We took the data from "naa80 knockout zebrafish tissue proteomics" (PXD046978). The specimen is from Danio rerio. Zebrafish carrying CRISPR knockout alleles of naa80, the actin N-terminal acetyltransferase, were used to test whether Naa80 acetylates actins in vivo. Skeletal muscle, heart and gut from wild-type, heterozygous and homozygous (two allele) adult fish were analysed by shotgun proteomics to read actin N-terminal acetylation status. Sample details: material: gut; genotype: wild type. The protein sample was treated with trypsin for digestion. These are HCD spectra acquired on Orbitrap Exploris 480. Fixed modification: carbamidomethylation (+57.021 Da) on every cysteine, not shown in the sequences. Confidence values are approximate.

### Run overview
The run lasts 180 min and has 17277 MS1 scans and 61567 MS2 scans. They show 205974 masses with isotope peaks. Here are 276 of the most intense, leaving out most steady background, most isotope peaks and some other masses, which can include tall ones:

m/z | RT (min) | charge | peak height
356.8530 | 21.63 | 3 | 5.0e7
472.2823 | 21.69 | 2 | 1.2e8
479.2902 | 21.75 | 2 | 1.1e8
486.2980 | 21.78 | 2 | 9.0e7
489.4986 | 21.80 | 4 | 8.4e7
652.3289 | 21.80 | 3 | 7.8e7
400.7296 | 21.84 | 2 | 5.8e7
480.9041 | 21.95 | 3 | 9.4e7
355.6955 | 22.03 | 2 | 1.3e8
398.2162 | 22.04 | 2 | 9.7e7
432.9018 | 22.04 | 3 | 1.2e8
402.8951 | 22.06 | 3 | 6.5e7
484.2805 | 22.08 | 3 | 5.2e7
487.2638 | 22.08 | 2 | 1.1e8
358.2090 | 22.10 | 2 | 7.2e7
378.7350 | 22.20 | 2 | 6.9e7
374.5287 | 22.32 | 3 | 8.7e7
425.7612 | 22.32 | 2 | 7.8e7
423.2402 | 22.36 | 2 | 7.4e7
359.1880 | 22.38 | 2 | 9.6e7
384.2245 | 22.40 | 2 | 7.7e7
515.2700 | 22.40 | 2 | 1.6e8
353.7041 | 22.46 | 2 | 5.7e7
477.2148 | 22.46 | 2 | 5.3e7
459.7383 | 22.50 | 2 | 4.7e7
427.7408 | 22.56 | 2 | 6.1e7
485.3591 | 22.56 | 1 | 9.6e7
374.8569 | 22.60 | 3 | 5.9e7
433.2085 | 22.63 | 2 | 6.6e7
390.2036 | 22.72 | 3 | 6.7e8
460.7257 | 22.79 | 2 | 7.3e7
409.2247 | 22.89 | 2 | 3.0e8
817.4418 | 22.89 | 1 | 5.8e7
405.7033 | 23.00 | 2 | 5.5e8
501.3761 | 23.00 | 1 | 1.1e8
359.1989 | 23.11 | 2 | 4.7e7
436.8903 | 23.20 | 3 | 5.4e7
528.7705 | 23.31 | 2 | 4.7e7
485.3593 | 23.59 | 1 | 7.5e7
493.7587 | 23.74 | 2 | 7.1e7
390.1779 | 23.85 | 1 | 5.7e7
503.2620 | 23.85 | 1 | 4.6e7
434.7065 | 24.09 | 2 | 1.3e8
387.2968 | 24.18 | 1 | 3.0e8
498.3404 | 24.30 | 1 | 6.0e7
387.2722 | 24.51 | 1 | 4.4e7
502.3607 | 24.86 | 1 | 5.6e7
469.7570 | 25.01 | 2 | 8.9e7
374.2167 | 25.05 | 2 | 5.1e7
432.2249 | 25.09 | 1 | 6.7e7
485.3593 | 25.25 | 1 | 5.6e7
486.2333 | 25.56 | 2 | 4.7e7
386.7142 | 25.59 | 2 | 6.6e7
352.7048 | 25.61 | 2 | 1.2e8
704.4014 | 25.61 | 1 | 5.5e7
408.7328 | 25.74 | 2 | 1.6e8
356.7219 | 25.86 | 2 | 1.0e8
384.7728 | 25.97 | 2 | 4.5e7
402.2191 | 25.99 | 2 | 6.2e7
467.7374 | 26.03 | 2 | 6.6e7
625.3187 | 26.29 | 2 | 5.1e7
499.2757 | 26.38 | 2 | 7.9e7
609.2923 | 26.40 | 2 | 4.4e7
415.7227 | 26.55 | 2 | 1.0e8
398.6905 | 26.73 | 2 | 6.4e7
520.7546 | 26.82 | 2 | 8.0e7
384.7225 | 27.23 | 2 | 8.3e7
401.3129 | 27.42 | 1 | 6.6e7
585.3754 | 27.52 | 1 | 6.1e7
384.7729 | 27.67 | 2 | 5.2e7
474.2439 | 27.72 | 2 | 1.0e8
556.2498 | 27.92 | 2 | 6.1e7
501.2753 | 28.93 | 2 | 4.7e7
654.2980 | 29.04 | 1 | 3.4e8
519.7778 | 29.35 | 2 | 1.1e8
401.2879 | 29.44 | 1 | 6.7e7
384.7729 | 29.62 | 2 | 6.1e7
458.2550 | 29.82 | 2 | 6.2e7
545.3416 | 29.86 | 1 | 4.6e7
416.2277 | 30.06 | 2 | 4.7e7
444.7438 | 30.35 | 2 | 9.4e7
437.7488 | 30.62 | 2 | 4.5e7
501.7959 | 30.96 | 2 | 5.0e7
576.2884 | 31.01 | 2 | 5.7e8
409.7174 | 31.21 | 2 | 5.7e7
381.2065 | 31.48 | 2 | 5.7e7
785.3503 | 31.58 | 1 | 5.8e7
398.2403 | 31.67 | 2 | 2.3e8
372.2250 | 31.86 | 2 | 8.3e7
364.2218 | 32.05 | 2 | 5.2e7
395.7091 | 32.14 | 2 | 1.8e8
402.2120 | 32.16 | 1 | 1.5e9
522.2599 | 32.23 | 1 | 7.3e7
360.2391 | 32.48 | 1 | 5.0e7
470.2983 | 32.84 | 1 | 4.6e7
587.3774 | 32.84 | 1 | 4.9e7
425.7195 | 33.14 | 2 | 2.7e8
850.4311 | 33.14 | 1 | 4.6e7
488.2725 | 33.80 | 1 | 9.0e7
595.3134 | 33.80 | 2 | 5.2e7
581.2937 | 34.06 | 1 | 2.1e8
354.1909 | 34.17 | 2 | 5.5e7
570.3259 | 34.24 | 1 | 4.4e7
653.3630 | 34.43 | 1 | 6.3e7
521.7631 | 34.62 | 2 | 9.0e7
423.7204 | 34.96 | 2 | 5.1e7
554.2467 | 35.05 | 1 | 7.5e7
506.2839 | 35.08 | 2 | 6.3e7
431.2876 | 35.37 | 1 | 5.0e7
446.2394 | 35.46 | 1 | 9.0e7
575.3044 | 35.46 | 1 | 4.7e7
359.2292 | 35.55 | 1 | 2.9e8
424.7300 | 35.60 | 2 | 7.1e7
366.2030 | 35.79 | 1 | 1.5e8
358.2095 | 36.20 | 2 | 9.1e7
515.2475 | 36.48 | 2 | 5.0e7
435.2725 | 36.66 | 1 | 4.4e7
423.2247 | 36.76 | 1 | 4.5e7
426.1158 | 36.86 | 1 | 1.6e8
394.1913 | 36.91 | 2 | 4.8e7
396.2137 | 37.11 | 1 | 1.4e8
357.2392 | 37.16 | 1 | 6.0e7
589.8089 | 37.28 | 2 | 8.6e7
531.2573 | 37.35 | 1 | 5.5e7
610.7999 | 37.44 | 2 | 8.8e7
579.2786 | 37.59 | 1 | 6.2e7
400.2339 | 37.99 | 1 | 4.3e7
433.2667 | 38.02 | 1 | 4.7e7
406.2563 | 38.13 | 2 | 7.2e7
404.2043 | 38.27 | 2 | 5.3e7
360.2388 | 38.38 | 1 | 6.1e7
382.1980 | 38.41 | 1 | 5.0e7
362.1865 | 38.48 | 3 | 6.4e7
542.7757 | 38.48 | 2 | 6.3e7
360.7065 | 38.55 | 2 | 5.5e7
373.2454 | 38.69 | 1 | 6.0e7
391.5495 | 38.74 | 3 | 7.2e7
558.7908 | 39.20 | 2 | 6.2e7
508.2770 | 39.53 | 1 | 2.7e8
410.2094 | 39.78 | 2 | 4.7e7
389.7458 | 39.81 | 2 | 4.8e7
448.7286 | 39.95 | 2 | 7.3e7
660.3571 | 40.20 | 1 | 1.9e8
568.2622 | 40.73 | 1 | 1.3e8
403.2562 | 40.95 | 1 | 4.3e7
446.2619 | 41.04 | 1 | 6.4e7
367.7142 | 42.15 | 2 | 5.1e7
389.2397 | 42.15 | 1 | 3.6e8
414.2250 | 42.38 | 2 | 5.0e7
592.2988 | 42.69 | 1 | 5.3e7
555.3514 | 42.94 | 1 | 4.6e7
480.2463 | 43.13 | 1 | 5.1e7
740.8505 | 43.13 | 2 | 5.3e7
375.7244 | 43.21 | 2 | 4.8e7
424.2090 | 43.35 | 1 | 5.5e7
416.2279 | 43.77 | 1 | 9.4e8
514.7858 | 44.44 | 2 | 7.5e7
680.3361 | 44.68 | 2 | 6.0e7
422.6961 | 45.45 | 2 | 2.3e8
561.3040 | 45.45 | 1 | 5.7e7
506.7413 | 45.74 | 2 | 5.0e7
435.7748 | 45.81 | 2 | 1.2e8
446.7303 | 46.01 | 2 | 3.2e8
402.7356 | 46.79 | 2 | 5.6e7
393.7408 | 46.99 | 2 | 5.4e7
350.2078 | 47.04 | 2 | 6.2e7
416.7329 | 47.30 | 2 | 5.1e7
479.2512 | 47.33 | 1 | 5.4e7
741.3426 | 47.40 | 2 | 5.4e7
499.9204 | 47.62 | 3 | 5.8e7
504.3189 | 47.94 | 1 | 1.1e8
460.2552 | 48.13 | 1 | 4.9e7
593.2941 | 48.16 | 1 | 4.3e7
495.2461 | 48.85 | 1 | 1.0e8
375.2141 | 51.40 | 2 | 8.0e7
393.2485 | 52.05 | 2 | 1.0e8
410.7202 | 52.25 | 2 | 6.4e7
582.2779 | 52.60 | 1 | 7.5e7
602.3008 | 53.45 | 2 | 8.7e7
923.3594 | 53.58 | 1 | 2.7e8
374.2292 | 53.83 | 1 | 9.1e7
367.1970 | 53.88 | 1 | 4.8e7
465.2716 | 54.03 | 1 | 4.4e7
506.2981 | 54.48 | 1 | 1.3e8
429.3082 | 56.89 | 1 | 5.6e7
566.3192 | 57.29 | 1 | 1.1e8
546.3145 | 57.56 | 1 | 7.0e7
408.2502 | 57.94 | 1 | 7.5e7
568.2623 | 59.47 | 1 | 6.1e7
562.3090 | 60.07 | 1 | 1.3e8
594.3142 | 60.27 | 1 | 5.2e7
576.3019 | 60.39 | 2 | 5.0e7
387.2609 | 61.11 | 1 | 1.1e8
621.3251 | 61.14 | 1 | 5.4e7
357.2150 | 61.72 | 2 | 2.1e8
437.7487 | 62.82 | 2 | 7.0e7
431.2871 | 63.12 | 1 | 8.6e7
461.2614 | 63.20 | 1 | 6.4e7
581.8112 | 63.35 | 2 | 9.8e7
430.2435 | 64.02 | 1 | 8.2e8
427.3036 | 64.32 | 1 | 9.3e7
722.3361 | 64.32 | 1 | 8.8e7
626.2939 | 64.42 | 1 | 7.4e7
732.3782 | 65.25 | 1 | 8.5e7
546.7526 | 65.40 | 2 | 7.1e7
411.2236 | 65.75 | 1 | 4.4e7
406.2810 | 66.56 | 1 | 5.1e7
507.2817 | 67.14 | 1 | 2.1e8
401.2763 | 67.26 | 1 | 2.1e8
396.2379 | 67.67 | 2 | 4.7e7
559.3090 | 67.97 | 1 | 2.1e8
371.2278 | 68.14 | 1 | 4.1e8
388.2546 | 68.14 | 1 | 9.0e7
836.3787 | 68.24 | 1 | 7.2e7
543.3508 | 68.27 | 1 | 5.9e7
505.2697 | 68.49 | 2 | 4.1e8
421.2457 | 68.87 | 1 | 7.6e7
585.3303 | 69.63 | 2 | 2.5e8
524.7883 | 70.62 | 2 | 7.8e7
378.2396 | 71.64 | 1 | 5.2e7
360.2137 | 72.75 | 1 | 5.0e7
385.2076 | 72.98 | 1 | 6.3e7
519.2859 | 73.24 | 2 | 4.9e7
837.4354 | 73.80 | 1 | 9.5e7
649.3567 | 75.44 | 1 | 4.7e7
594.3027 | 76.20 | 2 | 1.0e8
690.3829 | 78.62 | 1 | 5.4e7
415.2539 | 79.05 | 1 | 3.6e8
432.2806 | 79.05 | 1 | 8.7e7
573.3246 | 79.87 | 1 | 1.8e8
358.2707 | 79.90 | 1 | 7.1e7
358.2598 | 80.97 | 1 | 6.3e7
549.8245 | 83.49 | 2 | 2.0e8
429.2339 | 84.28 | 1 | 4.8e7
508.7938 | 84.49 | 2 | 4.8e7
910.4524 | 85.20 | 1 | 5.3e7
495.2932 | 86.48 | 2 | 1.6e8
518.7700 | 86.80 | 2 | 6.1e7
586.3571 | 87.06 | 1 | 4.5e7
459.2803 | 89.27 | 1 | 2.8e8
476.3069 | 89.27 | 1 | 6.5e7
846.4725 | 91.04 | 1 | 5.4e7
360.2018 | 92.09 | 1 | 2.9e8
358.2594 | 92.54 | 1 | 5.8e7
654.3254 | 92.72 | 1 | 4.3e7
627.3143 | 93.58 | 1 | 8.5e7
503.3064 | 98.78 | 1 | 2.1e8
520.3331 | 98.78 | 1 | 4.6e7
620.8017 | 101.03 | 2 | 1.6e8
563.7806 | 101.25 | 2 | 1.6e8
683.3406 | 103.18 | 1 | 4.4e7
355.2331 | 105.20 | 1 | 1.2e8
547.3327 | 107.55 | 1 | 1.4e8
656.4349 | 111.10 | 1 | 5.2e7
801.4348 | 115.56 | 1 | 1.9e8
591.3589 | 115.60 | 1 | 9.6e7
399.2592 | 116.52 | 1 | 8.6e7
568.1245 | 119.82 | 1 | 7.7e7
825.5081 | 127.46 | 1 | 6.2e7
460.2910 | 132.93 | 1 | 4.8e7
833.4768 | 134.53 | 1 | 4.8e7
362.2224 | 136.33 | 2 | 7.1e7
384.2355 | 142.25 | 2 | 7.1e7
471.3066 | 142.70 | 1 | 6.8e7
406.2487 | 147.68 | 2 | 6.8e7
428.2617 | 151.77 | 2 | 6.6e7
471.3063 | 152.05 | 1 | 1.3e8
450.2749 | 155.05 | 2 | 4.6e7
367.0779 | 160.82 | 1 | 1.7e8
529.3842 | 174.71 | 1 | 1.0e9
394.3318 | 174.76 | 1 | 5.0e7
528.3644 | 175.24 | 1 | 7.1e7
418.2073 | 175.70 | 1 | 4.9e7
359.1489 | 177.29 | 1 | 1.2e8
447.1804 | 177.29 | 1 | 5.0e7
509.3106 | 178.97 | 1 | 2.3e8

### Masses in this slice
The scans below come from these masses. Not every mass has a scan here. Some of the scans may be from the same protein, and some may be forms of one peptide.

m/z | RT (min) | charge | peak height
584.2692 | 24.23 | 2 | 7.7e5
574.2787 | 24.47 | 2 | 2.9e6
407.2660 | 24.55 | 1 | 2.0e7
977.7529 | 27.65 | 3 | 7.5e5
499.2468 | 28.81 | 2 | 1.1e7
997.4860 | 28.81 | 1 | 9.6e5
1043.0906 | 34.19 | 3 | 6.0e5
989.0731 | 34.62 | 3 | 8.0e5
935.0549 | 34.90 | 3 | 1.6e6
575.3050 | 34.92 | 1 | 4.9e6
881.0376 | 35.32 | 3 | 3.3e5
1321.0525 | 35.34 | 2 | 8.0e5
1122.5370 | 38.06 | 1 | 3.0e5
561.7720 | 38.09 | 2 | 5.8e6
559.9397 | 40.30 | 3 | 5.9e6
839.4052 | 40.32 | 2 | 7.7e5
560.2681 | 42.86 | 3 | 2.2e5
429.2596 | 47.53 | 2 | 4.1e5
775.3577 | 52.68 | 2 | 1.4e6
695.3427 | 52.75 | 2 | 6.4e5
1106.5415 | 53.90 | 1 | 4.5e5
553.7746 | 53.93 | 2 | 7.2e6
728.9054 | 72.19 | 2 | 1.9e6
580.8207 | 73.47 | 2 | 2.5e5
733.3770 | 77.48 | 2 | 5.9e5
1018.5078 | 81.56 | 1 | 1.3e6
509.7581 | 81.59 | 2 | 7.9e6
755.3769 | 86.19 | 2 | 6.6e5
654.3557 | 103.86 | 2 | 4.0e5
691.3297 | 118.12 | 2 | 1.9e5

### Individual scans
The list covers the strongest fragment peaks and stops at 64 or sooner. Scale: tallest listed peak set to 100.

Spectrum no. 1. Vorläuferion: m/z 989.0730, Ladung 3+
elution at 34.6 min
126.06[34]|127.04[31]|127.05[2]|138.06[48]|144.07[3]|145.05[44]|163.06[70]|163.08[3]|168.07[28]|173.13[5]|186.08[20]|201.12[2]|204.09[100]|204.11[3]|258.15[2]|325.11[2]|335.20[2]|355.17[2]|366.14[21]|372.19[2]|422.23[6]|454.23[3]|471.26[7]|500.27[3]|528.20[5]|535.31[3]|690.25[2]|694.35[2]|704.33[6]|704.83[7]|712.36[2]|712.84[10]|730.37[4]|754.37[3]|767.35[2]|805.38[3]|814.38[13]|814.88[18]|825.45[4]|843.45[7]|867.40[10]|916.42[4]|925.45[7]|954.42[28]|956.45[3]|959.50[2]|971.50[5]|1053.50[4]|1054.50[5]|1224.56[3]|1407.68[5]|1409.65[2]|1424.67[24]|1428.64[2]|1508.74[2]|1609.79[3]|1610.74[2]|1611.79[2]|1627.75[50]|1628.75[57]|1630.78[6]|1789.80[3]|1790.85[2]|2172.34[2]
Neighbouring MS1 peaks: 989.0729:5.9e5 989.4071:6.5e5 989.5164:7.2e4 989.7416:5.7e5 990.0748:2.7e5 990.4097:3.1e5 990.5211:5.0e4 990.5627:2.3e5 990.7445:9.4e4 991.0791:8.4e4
ID: SLGN[Glycan:HexNAc2Hex7]VSGCDISSTK (90%)
Matched peaks: y4 at 422.23; y5 at 535.31; y8 at 867.40; y9 at 954.42; y10 at 1053.50; y12 at 1224.56; b2 at 201.12; b3 at 258.15; b4 at 372.19; b5 at 471.26; b4-NH3 at 355.17; b5-NH3 at 454.23; a2 at 173.13; HexNAc fragment at 138.06; HexNAc fragment at 144.07; HexNAc-2H2O at 168.07; HexNAc-H2O at 186.08; HexNAc at 204.09; HexHexNAc at 366.14; Hex2HexNAc at 528.20; Y0++ at 712.84; Y1++ at 814.38; Y0 at 1424.67; Y1 at 1627.75; Y1++ iso1 at 814.88; y10 iso1 at 1054.50; Y1 iso1 at 1628.75

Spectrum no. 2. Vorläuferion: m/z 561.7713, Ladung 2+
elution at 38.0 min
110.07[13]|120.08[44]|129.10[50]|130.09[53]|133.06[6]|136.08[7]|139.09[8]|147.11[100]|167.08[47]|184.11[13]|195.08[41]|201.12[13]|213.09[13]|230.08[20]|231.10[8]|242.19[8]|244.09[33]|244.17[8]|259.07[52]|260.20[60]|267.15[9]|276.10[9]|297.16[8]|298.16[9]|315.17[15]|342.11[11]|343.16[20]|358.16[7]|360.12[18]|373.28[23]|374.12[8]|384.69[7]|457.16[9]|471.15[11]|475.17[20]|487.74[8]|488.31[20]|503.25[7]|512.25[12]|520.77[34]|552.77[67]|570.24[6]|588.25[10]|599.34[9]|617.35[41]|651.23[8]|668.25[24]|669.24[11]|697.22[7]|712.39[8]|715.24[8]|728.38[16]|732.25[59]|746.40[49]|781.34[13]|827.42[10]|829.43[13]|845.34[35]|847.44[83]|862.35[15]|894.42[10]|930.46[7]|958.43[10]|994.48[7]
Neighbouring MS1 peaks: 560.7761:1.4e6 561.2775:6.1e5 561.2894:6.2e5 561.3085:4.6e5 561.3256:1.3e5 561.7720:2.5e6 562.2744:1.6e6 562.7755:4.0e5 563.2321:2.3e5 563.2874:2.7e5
ID: QM[Oxidation]TEEDILK (99%)
Matched peaks: y1 at 147.11; y2 at 260.20; y3 at 373.28; y4 at 488.31; y5 at 617.35; y6 at 746.40; y7 at 847.44; y8 at 994.48; b2 at 276.10; y1-H2O at 129.10; y1-NH3 at 130.09; y2-H2O at 242.19; y5-H2O at 599.34; y6-H2O at 728.38; y7-H2O at 829.43; b2-NH3 at 259.07; b3-NH3 at 360.12; b6-H2O at 732.25; b7-H2O at 845.34; prec-H2O++ at 552.77; TE-H2O internal at 213.09; TE internal at 231.10; EDI internal at 358.16; EED internal at 374.12; TEED internal at 475.17

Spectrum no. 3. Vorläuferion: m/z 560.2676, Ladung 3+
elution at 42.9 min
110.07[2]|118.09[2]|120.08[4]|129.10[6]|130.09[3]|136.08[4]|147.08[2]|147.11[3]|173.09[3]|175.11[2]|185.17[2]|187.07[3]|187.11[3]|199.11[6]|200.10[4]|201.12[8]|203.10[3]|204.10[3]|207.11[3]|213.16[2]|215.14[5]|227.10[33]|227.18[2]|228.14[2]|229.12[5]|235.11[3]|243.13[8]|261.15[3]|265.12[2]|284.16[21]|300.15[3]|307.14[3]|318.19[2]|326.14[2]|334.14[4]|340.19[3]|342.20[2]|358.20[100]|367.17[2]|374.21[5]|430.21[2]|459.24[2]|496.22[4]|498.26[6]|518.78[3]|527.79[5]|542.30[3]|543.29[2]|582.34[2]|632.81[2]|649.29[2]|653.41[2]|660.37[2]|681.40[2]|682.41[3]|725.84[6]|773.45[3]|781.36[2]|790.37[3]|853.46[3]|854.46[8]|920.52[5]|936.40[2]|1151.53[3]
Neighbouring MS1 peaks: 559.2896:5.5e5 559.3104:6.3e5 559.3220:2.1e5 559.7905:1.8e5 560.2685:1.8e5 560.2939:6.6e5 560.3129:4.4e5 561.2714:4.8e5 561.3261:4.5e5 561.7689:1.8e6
ID: VEGELSKEEQ[Deamidated]ELCK (85%)
Matched peaks: y1 at 147.11; y2 at 307.14; y7 at 936.40; y9 at 1151.53; y10++ at 632.81; y12++ at 725.84; y13++ at 790.37; b2 at 229.12; y1-H2O at 129.10; y1-NH3 at 130.09; y13-H2O++ at 781.36; a2 at 201.12

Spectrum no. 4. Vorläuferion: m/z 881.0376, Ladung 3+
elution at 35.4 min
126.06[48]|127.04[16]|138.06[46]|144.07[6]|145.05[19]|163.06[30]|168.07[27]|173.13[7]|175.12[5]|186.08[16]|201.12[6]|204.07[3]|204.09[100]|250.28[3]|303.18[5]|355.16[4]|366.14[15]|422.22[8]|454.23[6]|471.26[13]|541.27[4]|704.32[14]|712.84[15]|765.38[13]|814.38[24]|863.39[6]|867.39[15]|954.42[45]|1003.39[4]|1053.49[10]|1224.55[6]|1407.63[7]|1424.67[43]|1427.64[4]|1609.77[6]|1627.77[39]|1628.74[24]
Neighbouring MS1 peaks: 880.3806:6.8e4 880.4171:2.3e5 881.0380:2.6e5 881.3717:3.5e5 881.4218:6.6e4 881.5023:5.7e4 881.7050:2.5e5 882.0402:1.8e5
ID: SLGN[Glycan:HexNAc2Hex5]VSGCDISSTK (90%)
Matched peaks: y4 at 422.22; y8 at 867.39; y9 at 954.42; y10 at 1053.49; y12 at 1224.55; b2 at 201.12; b5 at 471.26; b4-NH3 at 355.16; b5-NH3 at 454.23; a2 at 173.13; HexNAc fragment at 138.06; HexNAc fragment at 144.07; HexNAc-2H2O at 168.07; HexNAc-H2O at 186.08; HexNAc at 204.09; HexHexNAc at 366.14; Y0++ at 712.84; Y1++ at 814.38; Y0 at 1424.67

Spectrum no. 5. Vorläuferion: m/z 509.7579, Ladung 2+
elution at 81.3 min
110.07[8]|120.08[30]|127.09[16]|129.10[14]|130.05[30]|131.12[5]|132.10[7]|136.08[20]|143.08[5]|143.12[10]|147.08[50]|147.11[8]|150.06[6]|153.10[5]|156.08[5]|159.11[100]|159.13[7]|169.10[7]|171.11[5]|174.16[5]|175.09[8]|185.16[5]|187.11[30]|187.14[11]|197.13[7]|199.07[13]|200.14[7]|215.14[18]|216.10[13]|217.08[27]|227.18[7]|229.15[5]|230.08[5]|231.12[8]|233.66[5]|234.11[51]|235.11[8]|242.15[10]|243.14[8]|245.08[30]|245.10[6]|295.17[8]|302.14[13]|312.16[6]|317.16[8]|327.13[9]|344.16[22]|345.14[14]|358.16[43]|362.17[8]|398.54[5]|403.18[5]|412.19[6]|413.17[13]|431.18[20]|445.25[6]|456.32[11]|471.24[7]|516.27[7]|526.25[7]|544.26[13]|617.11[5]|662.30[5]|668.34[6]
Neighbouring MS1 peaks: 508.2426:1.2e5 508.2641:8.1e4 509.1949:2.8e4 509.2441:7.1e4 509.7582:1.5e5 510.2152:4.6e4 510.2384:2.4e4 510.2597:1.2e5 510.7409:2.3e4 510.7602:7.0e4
ID: SVDELLQSQ (99%)
Matched peaks: y1 at 147.08; y2 at 234.11; y3 at 362.17; b2 at 187.11; b3 at 302.14; b4 at 431.18; b5 at 544.26; y1-NH3 at 130.05; y2-H2O at 216.10; y2-NH3 at 217.08; y3-H2O at 344.16; y3-NH3 at 345.14; b2-H2O at 169.10; b4-H2O at 413.17; b5-H2O at 526.25; a2 at 159.11; a5 at 516.27; EL-CO internal at 215.14; LL internal at 227.18; LQ internal at 242.15; EL internal at 243.14; DE internal at 245.08; DEL internal at 358.16

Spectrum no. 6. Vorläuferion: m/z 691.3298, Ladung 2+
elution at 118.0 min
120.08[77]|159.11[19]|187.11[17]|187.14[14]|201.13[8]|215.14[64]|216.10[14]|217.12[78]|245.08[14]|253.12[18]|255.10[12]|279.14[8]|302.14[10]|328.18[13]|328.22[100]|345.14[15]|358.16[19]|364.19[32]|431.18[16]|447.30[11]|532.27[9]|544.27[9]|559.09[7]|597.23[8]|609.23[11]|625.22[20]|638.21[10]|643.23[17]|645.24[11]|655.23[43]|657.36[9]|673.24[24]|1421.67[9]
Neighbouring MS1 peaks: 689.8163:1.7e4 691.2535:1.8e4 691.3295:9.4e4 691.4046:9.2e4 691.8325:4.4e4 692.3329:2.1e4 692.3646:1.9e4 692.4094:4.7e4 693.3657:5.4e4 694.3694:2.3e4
Compared with scan 5, this peptide measures about 363.14 Da heavier. Shared peaks include scan 5's b2, b3, b4 and b5.
ID: SVDELLQSQEFS (90%)
Matched peaks: y2 at 253.12; b2 at 187.11; b3 at 302.14; b4 at 431.18; b5 at 544.27; b6 at 657.36; a2 at 159.11; SQE internal at 345.14; DEL internal at 358.16; immonium F at 120.08

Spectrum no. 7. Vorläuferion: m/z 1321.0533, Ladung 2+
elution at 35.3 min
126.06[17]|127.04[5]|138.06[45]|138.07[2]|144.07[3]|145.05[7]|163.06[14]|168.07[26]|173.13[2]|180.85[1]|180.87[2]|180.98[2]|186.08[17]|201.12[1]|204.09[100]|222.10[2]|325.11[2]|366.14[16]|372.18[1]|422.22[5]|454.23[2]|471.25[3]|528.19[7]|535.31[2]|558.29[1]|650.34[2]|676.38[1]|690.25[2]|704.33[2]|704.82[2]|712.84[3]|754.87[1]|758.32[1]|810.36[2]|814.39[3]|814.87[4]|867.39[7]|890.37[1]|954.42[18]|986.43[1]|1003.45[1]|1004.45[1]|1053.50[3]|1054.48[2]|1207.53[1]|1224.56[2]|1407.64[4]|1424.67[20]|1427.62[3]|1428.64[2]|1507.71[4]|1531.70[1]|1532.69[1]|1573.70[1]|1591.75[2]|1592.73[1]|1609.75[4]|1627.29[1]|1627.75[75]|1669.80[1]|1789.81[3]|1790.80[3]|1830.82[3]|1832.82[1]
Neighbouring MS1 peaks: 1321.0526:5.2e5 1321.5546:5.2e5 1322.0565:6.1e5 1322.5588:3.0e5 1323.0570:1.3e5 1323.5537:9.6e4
ID: SLGN[Glycan:HexNAc2Hex5]VSGCDISSTK (90%)
Matched peaks: y4 at 422.22; y5 at 535.31; y6 at 650.34; y7 at 810.36; y8 at 867.39; y9 at 954.42; y10 at 1053.50; y12 at 1224.56; b2 at 201.12; b4 at 372.18; b5 at 471.25; b6 at 558.29; b9 at 890.37; b10 at 1003.45; y12-NH3 at 1207.53; b5-NH3 at 454.23; b8-NH3 at 758.32; b10-NH3 at 986.43; a2 at 173.13; HexNAc fragment at 138.06; HexNAc fragment at 144.07; HexNAc-2H2O at 168.07; HexNAc-H2O at 186.08; HexNAc at 204.09; HexHexNAc at 366.14; Hex2HexNAc at 528.19; Y0++ at 712.84; Y1++ at 814.39; Y0 at 1424.67; Y1 at 1627.75; Y2 at 1830.82; b10 iso1 at 1004.45

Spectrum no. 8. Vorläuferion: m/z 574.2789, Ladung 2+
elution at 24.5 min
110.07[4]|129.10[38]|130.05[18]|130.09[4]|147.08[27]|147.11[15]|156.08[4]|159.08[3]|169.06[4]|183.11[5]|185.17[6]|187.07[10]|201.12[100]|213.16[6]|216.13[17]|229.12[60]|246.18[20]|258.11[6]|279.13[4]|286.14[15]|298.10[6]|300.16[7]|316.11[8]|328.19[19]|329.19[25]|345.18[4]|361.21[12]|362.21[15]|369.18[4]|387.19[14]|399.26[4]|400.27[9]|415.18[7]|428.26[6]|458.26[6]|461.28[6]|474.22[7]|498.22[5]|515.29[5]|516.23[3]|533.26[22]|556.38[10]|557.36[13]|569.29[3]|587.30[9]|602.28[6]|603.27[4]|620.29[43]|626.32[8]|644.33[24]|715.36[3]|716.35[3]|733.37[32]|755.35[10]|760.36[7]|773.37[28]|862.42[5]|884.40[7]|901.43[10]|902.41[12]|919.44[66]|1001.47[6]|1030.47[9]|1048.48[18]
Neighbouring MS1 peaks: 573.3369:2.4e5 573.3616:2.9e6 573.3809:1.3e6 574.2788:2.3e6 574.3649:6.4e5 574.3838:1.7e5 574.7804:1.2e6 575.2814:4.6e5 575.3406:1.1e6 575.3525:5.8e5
ID: VEGELSKEEQ (99%)
Matched peaks: y1 at 147.08; y4 at 533.26; y5 at 620.29; y6 at 733.37; y7 at 862.42; y8 at 919.44; y9 at 1048.48; b2 at 229.12; b3 at 286.14; b4 at 415.18; b9 at 1001.47; y1-NH3 at 130.05; y2-H2O at 258.11; y4-NH3 at 516.23; y5-H2O at 602.28; y5-NH3 at 603.27; y6-H2O at 715.36; y6-NH3 at 716.35; y8-H2O at 901.43; y8-NH3 at 902.41; y9-H2O at 1030.47; a2 at 201.12; EG-CO internal at 159.08; EG-H2O internal at 169.06; EG internal at 187.07; SK internal at 216.13; EGE-H2O internal at 298.10; GEL internal at 300.16; EGE internal at 316.11; SKE internal at 345.18; ELSK internal at 458.26; SKEE internal at 474.22

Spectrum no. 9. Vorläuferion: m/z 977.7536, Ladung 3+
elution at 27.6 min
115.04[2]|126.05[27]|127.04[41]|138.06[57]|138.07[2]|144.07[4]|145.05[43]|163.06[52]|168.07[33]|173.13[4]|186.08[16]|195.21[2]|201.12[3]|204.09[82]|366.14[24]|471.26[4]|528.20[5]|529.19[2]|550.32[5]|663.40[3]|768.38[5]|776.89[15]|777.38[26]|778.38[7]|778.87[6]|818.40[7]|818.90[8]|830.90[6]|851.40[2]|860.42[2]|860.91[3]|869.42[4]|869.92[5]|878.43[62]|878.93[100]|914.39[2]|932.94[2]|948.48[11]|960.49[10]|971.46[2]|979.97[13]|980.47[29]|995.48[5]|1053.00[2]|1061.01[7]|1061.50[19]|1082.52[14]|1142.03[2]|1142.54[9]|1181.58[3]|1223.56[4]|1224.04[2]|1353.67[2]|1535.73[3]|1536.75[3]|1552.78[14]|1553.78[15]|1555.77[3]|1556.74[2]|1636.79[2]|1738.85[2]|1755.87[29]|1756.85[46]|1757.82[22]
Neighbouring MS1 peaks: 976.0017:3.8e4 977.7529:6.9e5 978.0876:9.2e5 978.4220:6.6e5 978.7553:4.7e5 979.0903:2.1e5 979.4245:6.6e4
ID: SLGN[Glycan:HexNAc2Hex6]VSGCDISSTKK (90%)
Matched peaks: y5 at 550.32; y6 at 663.40; y9 at 995.48; y10 at 1082.52; y11 at 1181.58; b2 at 201.12; b5 at 471.26; a2 at 173.13; HexNAc fragment at 138.06; HexNAc fragment at 144.07; HexNAc-2H2O at 168.07; HexNAc-H2O at 186.08; HexNAc at 204.09; HexHexNAc at 366.14; Hex2HexNAc at 528.20; Y0++ at 776.89; Y1++ at 878.43; Y2++ at 979.97; Y3++ at 1061.01; Y4++ at 1142.03; Y0 at 1552.78; Y1 at 1755.87; Y0++ iso1 at 777.38; Y1++ iso1 at 878.93; Y2++ iso1 at 980.47; Y0 iso1 at 1553.78

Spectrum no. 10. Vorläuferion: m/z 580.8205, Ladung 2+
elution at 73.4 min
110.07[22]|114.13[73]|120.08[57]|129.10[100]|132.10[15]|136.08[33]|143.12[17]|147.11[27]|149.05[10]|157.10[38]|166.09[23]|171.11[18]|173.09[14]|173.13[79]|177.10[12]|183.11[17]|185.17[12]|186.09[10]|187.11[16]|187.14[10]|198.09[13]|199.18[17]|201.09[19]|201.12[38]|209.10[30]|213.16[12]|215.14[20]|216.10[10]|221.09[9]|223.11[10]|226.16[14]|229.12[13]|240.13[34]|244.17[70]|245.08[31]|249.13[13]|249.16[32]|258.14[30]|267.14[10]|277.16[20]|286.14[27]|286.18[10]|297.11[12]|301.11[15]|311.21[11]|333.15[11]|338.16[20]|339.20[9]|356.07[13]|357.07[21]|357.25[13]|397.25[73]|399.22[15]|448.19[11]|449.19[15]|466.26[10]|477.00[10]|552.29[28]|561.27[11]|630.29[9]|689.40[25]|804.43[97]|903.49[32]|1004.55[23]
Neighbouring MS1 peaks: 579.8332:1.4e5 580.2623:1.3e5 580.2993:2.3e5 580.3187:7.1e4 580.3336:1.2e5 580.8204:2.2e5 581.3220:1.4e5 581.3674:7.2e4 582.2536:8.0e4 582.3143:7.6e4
ID: GVTVDGQFLPK (99%)
Matched peaks: y1 at 147.11; y2 at 244.17; y3 at 357.25; y6 at 689.40; y7 at 804.43; y8 at 903.49; y9 at 1004.55; b2 at 157.10; b3 at 258.14; y2-H2O at 226.16; b3-H2O at 240.13; b4-H2O at 339.20; a2 at 129.10; DGQ internal at 301.11; GQF internal at 333.15; DGQF internal at 448.19; immonium F at 120.08

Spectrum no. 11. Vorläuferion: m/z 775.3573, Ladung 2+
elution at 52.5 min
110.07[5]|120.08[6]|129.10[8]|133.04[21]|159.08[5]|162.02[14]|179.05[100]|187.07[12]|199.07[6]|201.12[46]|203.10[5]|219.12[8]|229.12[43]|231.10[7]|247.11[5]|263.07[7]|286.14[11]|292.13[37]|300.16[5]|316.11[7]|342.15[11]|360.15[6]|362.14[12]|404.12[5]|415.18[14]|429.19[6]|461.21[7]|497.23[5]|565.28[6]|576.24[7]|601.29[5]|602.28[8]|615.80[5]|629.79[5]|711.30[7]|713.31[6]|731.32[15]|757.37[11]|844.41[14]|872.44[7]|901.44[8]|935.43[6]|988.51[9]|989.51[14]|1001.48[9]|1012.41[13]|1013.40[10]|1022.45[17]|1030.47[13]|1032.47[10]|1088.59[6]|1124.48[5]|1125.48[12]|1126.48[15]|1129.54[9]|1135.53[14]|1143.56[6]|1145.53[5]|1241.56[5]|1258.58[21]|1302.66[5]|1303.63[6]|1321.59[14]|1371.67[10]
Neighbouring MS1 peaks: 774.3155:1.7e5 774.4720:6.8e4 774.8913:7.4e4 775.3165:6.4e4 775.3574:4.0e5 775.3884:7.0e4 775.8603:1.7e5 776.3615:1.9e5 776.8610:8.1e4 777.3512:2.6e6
Compared with scan 8, this peptide measures about 402.16 Da heavier. Recurring here: scan 8's b2, b3, b4 and b9. Shifted by that mass: that scan's y5 to 1022.45 (y8 here), y6 to 1135.53 (y9 here), y8 to 1321.59 (y11 here).
ID: VEGELSKEEQELC (99%)
Matched peaks: y1 at 179.05; y2 at 292.13; y8 at 1022.45; y9 at 1135.53; y11 at 1321.59; b2 at 229.12; b3 at 286.14; b4 at 415.18; b8 at 872.44; b9 at 1001.48; b10 at 1129.54; b10++ at 565.28; b11 at 1258.58; b11++ at 629.79; b12 at 1371.67; b11-NH3 at 1241.56; a2 at 201.12; EG-CO internal at 159.08; EG internal at 187.07; GEL internal at 300.16; EGE internal at 316.11; immonium C(cam) at 133.04

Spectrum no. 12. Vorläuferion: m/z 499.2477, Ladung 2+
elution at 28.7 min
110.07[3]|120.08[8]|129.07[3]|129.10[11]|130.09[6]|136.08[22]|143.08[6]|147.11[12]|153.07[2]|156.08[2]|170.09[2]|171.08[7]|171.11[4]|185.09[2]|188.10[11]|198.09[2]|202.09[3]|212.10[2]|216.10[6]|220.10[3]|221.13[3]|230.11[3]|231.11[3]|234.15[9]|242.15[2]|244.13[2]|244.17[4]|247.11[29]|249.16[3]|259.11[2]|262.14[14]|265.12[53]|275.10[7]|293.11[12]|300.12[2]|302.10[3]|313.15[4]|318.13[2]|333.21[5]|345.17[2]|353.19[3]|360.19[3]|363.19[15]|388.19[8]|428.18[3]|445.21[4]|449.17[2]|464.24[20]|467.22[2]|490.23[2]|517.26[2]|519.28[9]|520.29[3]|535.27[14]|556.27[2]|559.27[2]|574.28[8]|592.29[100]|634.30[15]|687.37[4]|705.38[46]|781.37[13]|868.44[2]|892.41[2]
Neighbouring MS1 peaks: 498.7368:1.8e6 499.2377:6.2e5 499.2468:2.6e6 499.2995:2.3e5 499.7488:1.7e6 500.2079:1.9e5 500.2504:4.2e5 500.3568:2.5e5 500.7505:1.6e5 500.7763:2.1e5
ID: EYLGATTDK (99%)
Matched peaks: y1 at 147.11; y2 at 262.14; y3 at 363.19; y4 at 464.24; y5 at 535.27; y6 at 592.29; y7 at 705.38; y7++ at 353.19; y8 at 868.44; b2 at 293.11; y1-H2O at 129.10; y1-NH3 at 130.09; y2-H2O at 244.13; y3-H2O at 345.17; y5-H2O at 517.26; y6-H2O at 574.28; y7-H2O at 687.37; b2-H2O at 275.10; b3-H2O at 388.19; b4-H2O at 445.21; a2 at 265.12; GA internal at 129.07; LG internal at 171.11; GAT-H2O internal at 212.10; GAT internal at 230.11; LGA internal at 242.15; TTD-H2O internal at 300.12; TTD internal at 318.13; immonium Y at 136.08

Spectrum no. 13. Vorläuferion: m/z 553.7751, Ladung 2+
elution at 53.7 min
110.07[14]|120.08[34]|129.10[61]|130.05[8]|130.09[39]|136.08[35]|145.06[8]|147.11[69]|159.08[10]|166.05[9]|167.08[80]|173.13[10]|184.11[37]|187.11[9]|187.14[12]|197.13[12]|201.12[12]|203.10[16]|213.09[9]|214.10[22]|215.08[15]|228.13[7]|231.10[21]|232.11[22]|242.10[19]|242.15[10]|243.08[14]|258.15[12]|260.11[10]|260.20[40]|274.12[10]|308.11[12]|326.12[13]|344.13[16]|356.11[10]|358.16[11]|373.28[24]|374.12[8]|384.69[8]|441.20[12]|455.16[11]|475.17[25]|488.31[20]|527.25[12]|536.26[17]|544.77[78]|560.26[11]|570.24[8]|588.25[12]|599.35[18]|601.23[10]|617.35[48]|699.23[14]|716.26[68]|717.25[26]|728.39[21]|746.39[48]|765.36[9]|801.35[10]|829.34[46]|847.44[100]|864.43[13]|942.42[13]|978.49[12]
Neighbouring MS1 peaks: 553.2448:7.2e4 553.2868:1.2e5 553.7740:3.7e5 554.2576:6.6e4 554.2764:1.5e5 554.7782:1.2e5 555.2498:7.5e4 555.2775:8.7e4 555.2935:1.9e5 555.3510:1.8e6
Compared with scan 2, the neutral mass is about 15.99 Da lighter. The peaks in common include that scan's y1, y2, y3, y4, y5, y6 and y7. Shifted by that mass: scan 2's b2 to 260.11, y8 to 978.49.
ID: QMTEEDILK (99%)
Matched peaks: y1 at 147.11; y2 at 260.20; y3 at 373.28; y4 at 488.31; y5 at 617.35; y6 at 746.39; y7 at 847.44; y8 at 978.49; b2 at 260.11; y1-H2O at 129.10; y1-NH3 at 130.09; y5-H2O at 599.35; y6-H2O at 728.39; b2-H2O at 242.10; b2-NH3 at 243.08; b3-NH3 at 344.13; b5-H2O at 601.23; b6-H2O at 716.26; b6-NH3 at 717.25; b7-H2O at 829.34; b8-H2O at 942.42; a2 at 232.11; prec-H2O++ at 544.77; TE-CO internal at 203.10; TE-H2O internal at 213.09; TE internal at 231.10; EED-H2O internal at 356.11; EDI internal at 358.16; EED internal at 374.12; TEED internal at 475.17

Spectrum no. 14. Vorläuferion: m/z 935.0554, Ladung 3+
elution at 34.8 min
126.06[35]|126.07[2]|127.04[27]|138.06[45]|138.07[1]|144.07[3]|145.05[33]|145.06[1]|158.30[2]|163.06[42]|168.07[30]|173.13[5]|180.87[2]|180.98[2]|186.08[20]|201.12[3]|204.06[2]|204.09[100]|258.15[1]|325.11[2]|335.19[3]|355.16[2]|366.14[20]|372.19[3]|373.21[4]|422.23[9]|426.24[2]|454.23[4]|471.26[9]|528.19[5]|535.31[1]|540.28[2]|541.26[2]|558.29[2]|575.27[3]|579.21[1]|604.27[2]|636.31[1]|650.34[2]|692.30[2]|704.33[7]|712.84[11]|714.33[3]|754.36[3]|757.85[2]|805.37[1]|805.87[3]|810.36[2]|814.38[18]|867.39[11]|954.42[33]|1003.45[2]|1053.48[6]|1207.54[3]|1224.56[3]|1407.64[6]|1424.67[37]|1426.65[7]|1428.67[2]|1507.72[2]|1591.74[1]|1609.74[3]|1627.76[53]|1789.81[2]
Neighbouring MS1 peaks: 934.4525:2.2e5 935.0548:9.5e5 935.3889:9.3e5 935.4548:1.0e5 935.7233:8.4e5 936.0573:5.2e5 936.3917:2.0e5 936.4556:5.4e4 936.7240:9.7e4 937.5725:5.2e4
ID: SLGN[Glycan:HexNAc2Hex6]VSGCDISSTK (90%)
Matched peaks: y3 at 335.19; y4 at 422.23; y5 at 535.31; y6 at 650.34; y7 at 810.36; y8 at 867.39; y9 at 954.42; y10 at 1053.48; y12 at 1224.56; b2 at 201.12; b3 at 258.15; b4 at 372.19; b5 at 471.26; b6 at 558.29; b10 at 1003.45; y11-H2O++ at 575.27; y12-NH3 at 1207.54; y12-NH3++ at 604.27; b4-NH3 at 355.16; b5-NH3 at 454.23; b6-H2O at 540.28; b6-NH3 at 541.26; a2 at 173.13; HexNAc fragment at 138.06; HexNAc fragment at 144.07; HexNAc-2H2O at 168.07; HexNAc-H2O at 186.08; HexNAc at 204.09; HexHexNAc at 366.14; Hex2HexNAc at 528.19; Y0++ at 712.84; Y1++ at 814.38; Y0 at 1424.67; Y1 at 1627.76

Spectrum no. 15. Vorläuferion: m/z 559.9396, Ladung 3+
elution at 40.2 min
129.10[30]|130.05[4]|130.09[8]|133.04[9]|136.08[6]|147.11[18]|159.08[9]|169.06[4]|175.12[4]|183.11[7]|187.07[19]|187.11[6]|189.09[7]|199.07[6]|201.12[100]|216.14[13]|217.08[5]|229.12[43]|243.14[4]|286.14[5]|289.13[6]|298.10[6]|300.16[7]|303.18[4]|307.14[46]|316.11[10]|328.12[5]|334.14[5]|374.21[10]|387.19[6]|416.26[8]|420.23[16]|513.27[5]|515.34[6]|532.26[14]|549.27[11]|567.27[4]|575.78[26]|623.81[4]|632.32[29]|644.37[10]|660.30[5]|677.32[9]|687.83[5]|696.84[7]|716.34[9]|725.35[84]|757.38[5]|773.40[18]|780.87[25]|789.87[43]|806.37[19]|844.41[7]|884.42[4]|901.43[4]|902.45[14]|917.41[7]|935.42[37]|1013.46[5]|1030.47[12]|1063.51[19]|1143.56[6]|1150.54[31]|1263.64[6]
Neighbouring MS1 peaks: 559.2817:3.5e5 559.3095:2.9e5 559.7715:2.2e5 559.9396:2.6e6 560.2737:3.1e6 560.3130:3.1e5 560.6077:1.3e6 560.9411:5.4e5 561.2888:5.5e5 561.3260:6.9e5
Compared with scan 3, the neutral mass is about 0.98 Da lighter. Recurring here: that scan's b2, y1 and y2. Shifted by that mass, divided by the ion's charge: scan 3's y7 to 935.42, y9 to 1150.54, y10++ to 632.32, y12++ to 725.35, y13++ to 789.87.
ID: VEGELSKEEQELCK (99%)
Matched peaks: y1 at 147.11; y2 at 307.14; y3 at 420.23; y4 at 549.27; y5 at 677.32; y6 at 806.37; y7 at 935.42; y8 at 1063.51; y8++ at 532.26; y9 at 1150.54; y9++ at 575.78; y10++ at 632.32; y11++ at 696.84; y12++ at 725.35; y13++ at 789.87; b2 at 229.12; b3 at 286.14; y1-H2O at 129.10; y1-NH3 at 130.09; y2-H2O at 289.13; y5-NH3 at 660.30; y7-H2O at 917.41; y9-NH3++ at 567.27; y10-NH3++ at 623.81; y11-H2O++ at 687.83; y12-H2O++ at 716.34; y13-H2O++ at 780.87; a2 at 201.12; EG-CO internal at 159.08; EG-H2O internal at 169.06; EG internal at 187.07; SK internal at 216.14; EL internal at 243.14; EGE-H2O internal at 298.10; GEL internal at 300.16; EGE internal at 316.11; KEE internal at 387.19; immonium C(cam) at 133.04

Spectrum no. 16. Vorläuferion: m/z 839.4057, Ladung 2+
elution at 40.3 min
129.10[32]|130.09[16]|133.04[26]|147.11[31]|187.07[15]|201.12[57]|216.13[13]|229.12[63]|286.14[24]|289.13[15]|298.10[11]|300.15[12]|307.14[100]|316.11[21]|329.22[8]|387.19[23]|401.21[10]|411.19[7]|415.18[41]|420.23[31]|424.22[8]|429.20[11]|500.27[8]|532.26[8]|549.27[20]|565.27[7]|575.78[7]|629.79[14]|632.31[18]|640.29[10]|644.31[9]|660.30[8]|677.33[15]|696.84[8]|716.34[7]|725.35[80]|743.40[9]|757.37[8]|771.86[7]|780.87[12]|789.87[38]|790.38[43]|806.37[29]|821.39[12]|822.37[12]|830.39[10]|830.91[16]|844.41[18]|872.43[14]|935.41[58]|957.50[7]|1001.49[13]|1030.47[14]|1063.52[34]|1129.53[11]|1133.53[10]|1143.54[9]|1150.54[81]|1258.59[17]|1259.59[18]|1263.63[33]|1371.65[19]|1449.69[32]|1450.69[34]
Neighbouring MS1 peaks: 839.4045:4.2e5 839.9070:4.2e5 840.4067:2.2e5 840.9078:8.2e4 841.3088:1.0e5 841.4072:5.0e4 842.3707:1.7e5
Same neutral mass as scan 15, in a different charge state and at about the same time. Shared peaks include that scan's y8, y8++, y9, y9++, y10++, y11++, y12++ and y13++.
ID: VEGELSKEEQELCK (99%)
Matched peaks: y1 at 147.11; y2 at 307.14; y3 at 420.23; y4 at 549.27; y5 at 677.33; y6 at 806.37; y7 at 935.41; y8 at 1063.52; y8++ at 532.26; y9 at 1150.54; y9++ at 575.78; y10 at 1263.63; y10++ at 632.31; y11++ at 696.84; y12 at 1449.69; y12++ at 725.35; y13++ at 789.87; b2 at 229.12; b3 at 286.14; b4 at 415.18; b7 at 743.40; b8 at 872.43; b9 at 1001.49; b10 at 1129.53; b10++ at 565.27; b11 at 1258.59; b11++ at 629.79; b12 at 1371.65; y1-H2O at 129.10; y1-NH3 at 130.09; y2-H2O at 289.13; y5-NH3 at 660.30; y9-NH3 at 1133.53; y12-H2O++ at 716.34; y13-H2O++ at 780.87; a2 at 201.12; prec-H2O++ at 830.39; prec-NH3++ at 830.91; EG internal at 187.07; SK internal at 216.13; EGE-H2O internal at 298.10; GEL internal at 300.15; EGE internal at 316.11; LSK internal at 329.22; EGEL internal at 429.20; immonium C(cam) at 133.04; y13++ iso1 at 790.38; b11 iso1 at 1259.59; y12 iso1 at 1450.69

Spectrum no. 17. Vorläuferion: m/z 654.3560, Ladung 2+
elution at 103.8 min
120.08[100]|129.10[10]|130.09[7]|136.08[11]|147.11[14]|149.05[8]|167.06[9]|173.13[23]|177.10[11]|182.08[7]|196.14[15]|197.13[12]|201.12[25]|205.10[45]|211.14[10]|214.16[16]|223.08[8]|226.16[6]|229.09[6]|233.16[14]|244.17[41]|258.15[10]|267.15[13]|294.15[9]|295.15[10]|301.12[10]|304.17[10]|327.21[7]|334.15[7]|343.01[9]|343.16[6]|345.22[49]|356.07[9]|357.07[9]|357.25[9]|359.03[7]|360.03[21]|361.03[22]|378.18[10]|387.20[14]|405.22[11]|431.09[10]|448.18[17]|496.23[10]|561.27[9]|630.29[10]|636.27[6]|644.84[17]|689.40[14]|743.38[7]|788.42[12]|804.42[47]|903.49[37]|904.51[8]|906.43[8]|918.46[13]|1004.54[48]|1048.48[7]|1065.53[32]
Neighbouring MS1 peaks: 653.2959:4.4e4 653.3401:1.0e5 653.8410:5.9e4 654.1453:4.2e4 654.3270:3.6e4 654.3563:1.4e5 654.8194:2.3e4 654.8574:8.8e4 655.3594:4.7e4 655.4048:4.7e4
Against scan 10, the neutral mass is about 147.07 Da heavier. Recurring here: scan 10's y1, y2, y3, y6, y7, y8 and y9. Moved by the same mass: scan 10's b2 to 304.17 (b3 here), b3 to 405.22 (b4 here).
ID: FGVTVDGQFLPK (99%)
Matched peaks: y1 at 147.11; y2 at 244.17; y3 at 357.25; y6 at 689.40; y7 at 804.42; y8 at 903.49; y9 at 1004.54; b2 at 205.10; b3 at 304.17; b4 at 405.22; y1-H2O at 129.10; y1-NH3 at 130.09; y2-H2O at 226.16; b4-H2O at 387.20; a2 at 177.10; VT-CO internal at 173.13; VT internal at 201.12; LP internal at 211.14; GVT internal at 258.15; DGQ internal at 301.12; immonium F at 120.08

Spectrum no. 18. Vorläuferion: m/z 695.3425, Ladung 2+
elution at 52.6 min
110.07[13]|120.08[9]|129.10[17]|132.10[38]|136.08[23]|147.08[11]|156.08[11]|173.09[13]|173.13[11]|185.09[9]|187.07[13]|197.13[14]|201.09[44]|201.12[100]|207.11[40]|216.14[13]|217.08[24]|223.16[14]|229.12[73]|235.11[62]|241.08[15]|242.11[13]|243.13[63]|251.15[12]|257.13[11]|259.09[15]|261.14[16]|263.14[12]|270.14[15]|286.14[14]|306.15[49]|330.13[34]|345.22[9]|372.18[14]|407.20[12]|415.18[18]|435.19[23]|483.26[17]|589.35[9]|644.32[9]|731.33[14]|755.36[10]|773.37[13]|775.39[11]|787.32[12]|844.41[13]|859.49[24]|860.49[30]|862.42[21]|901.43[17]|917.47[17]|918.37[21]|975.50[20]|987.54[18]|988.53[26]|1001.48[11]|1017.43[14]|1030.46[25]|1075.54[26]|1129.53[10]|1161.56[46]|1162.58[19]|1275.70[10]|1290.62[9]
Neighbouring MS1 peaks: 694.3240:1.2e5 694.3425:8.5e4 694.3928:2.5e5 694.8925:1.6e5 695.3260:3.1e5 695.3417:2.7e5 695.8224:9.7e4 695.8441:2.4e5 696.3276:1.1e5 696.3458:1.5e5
Compared with scan 11, this peptide measures about 160.03 Da lighter. Recurring here: that scan's b2, b3, b4, b9 and b10. Shifted by that mass: that scan's y2 to 132.10 (y1 here), y8 to 862.42 (y7 here), y9 to 975.50 (y8 here), y11 to 1161.56 (y10 here).
ID: VEGELSKEEQEL (99%)
Matched peaks: y1 at 132.10; y2 at 261.14; y6 at 775.39; y7 at 862.42; y8 at 975.50; y10 at 1161.56; y11 at 1290.62; b2 at 229.12; b3 at 286.14; b4 at 415.18; b9 at 1001.48; b10 at 1129.53; y2-H2O at 243.13; y3-NH3 at 372.18; y7-H2O at 844.41; a2 at 201.12

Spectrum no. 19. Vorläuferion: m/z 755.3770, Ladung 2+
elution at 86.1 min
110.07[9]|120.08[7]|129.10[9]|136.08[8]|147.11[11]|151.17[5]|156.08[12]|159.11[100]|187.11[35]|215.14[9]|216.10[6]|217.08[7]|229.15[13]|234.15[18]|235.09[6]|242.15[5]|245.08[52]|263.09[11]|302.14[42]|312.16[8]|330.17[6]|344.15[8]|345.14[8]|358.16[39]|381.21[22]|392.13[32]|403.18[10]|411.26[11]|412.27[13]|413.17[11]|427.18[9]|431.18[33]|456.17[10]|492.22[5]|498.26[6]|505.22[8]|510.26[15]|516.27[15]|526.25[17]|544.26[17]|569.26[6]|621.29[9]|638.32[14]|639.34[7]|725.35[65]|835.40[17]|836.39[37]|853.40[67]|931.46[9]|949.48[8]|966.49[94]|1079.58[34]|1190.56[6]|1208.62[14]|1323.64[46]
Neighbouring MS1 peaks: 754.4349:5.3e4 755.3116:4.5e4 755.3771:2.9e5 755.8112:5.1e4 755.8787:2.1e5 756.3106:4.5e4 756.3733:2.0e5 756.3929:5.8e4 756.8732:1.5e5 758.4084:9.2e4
Compared with scan 6, this peptide measures about 128.09 Da heavier. Recurring here: scan 6's b2, b3, b4 and b5. Shifted by that mass: scan 6's y2 to 381.21 (y3 here).
ID: SVDELLQSQEFSK (99%)
Matched peaks: y1 at 147.11; y2 at 234.15; y3 at 381.21; y4 at 510.26; y5 at 638.32; y6 at 725.35; y7 at 853.40; y8 at 966.49; y9 at 1079.58; y10 at 1208.62; y11 at 1323.64; b2 at 187.11; b3 at 302.14; b4 at 431.18; b5 at 544.26; y1-H2O at 129.10; y5-NH3 at 621.29; y7-H2O at 835.40; y7-NH3 at 836.39; b4-H2O at 413.17; b5-H2O at 526.25; b6-H2O at 639.34; a2 at 159.11; a5 at 516.27; QS internal at 216.10; DE-CO internal at 217.08; LQ internal at 242.15; DE internal at 245.08; VDE internal at 344.15; SQE internal at 345.14; DEL internal at 358.16; immonium F at 120.08

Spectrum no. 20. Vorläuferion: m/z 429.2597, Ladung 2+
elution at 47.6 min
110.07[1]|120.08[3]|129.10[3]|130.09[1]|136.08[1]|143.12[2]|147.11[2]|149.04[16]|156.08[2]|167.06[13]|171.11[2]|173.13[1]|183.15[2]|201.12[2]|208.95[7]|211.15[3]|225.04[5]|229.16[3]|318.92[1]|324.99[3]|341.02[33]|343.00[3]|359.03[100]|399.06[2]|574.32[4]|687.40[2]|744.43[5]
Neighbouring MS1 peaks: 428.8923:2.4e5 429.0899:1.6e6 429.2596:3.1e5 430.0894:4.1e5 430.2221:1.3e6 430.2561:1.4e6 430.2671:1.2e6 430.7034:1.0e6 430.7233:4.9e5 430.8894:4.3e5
ID: LGIGLEQK (90%)
Matched peaks: y1 at 147.11; y5 at 574.32; y6 at 687.40; y7 at 744.43; b2 at 171.11; y1-H2O at 129.10; y1-NH3 at 130.09; a2 at 143.12

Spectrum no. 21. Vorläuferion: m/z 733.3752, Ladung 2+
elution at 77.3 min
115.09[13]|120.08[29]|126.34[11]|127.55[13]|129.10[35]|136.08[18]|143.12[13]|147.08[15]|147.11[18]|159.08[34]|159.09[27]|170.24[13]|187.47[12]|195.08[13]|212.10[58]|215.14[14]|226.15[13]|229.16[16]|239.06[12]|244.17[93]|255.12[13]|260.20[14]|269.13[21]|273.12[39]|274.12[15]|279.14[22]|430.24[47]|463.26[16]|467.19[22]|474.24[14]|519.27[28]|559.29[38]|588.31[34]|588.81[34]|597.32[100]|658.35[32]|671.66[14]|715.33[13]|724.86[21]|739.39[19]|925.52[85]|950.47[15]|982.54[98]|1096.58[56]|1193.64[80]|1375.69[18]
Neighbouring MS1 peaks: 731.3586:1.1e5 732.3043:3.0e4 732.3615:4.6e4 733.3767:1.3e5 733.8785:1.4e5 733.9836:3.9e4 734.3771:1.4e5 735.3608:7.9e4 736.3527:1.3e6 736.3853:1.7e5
ID: TGNPNGPGLVEWPK (99%)
Matched peaks: y1 at 147.11; y2 at 244.17; y3 at 430.24; y4 at 559.29; y5 at 658.35; y8 at 925.52; y8++ at 463.26; y9 at 982.54; y10 at 1096.58; y11 at 1193.64; y11++ at 597.32; b2 at 159.08; b3 at 273.12; y1-H2O at 129.10; y11-H2O++ at 588.31; y11-NH3++ at 588.81; b5-NH3 at 467.19; prec-NH3++ at 724.86; NP internal at 212.10; GNP internal at 269.13; immonium W at 159.09

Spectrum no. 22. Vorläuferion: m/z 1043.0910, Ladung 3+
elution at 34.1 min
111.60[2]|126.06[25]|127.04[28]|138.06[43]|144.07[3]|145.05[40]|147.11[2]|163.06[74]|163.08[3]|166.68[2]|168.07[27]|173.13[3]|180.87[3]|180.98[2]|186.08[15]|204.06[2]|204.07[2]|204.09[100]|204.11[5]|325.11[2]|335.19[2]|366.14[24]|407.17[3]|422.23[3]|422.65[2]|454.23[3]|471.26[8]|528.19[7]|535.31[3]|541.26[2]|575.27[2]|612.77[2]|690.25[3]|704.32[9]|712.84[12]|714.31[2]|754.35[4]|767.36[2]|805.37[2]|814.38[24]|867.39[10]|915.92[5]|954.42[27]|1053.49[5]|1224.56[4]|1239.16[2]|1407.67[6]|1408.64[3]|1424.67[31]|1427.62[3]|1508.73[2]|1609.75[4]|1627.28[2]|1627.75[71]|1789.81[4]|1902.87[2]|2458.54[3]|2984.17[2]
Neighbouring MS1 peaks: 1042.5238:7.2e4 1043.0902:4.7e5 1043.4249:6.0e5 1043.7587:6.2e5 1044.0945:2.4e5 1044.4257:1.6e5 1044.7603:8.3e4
ID: SLGN[Glycan:HexNAc2Hex8]VSGCDISSTK (90%)
Matched peaks: y1 at 147.11; y3 at 335.19; y4 at 422.23; y5 at 535.31; y8 at 867.39; y9 at 954.42; y10 at 1053.49; y12 at 1224.56; b5 at 471.26; y11-H2O++ at 575.27; b5-NH3 at 454.23; b6-NH3 at 541.26; a2 at 173.13; HexNAc fragment at 138.06; HexNAc fragment at 144.07; HexNAc-2H2O at 168.07; HexNAc-H2O at 186.08; HexNAc at 204.09; HexHexNAc at 366.14; Hex2HexNAc at 528.19; Y0++ at 712.84; Y1++ at 814.38; Y2++ at 915.92; Y0 at 1424.67; Y1 at 1627.75

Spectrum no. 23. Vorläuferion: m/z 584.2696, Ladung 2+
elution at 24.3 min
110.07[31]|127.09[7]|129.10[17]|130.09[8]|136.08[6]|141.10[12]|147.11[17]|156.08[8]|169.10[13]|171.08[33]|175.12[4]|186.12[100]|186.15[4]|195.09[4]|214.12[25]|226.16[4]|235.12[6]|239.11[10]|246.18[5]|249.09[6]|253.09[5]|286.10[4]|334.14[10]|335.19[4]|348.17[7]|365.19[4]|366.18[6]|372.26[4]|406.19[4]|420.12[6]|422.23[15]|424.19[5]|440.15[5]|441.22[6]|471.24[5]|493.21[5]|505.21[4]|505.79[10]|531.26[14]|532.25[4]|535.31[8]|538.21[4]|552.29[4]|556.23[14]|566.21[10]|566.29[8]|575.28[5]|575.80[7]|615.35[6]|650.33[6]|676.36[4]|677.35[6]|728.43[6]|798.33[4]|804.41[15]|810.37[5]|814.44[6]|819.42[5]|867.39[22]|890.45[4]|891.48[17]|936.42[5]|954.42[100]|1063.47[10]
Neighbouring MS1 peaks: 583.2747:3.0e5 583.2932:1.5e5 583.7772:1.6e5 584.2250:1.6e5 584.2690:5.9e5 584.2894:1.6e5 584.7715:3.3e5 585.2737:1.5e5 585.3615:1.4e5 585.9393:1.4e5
ID: NVSGCDISSTK (99%)
Matched peaks: y1 at 147.11; y3 at 335.19; y4 at 422.23; y5 at 535.31; y6 at 650.33; y7 at 810.37; y8 at 867.39; y9 at 954.42; b2 at 214.12; y1-H2O at 129.10; y1-NH3 at 130.09; y9-H2O at 936.42; a2 at 186.12; SGCD internal at 420.12

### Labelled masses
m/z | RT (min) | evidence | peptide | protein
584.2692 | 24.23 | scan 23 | NVSGCDISSTK | ces2b
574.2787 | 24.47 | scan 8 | VEGELSKEEQ | ces2b
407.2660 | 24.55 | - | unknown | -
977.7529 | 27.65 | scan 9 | SLGN[Glycan:HexNAc2Hex6]VSGCDISSTKK | ces2b
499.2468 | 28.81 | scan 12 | EYLGATTDK | ces2b
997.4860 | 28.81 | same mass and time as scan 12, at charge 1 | EYLGATTDK | ces2b
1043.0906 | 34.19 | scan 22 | SLGN[Glycan:HexNAc2Hex8]VSGCDISSTK | ces2b
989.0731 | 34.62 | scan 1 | SLGN[Glycan:HexNAc2Hex7]VSGCDISSTK | ces2b
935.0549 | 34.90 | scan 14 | SLGN[Glycan:HexNAc2Hex6]VSGCDISSTK | ces2b
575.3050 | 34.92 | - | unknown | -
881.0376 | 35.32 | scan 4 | SLGN[Glycan:HexNAc2Hex5]VSGCDISSTK | ces2b
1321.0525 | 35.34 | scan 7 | SLGN[Glycan:HexNAc2Hex5]VSGCDISSTK | ces2b
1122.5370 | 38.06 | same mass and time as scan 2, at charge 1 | QM[Oxidation]TEEDILK | ces2b
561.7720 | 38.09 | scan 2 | QM[Oxidation]TEEDILK | ces2b
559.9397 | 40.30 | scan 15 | VEGELSKEEQELCK | ces2b
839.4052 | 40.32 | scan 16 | VEGELSKEEQELCK | ces2b
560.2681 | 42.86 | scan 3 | VEGELSKEEQ[Deamidated]ELCK | ces2b
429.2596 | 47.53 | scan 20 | LGIGLEQK | ces2b
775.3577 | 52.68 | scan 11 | VEGELSKEEQELC | ces2b
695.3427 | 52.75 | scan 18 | VEGELSKEEQEL | ces2b
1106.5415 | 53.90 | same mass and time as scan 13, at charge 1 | QMTEEDILK | ces2b
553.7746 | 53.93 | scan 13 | QMTEEDILK | ces2b
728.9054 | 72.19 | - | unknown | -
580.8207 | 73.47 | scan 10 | GVTVDGQFLPK | ces2b
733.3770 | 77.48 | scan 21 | TGNPNGPGLVEWPK | ces2b
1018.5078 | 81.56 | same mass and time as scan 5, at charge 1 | SVDELLQSQ | ces2b
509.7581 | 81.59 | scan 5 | SVDELLQSQ | ces2b
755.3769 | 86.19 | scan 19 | SVDELLQSQEFSK | ces2b
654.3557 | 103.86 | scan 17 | FGVTVDGQFLPK | ces2b
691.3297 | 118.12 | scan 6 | SVDELLQSQEFS | ces2b

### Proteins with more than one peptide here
- Scans 1, 2, 3, 4, 5, 6, 7, 8, 9, 10, 11, 12, 13, 14, 15, 16, 17, 18, 19, 20, 21, 22 and 23: 16 peptides of Uncharacterized protein ces2b (ces2b, A0A8M9PZ17). These scans cover residues 795-809, 816-824, 834-858, 915-923, 1000-1013, 1025-1038 and 1046-1053 of its 1611 residues.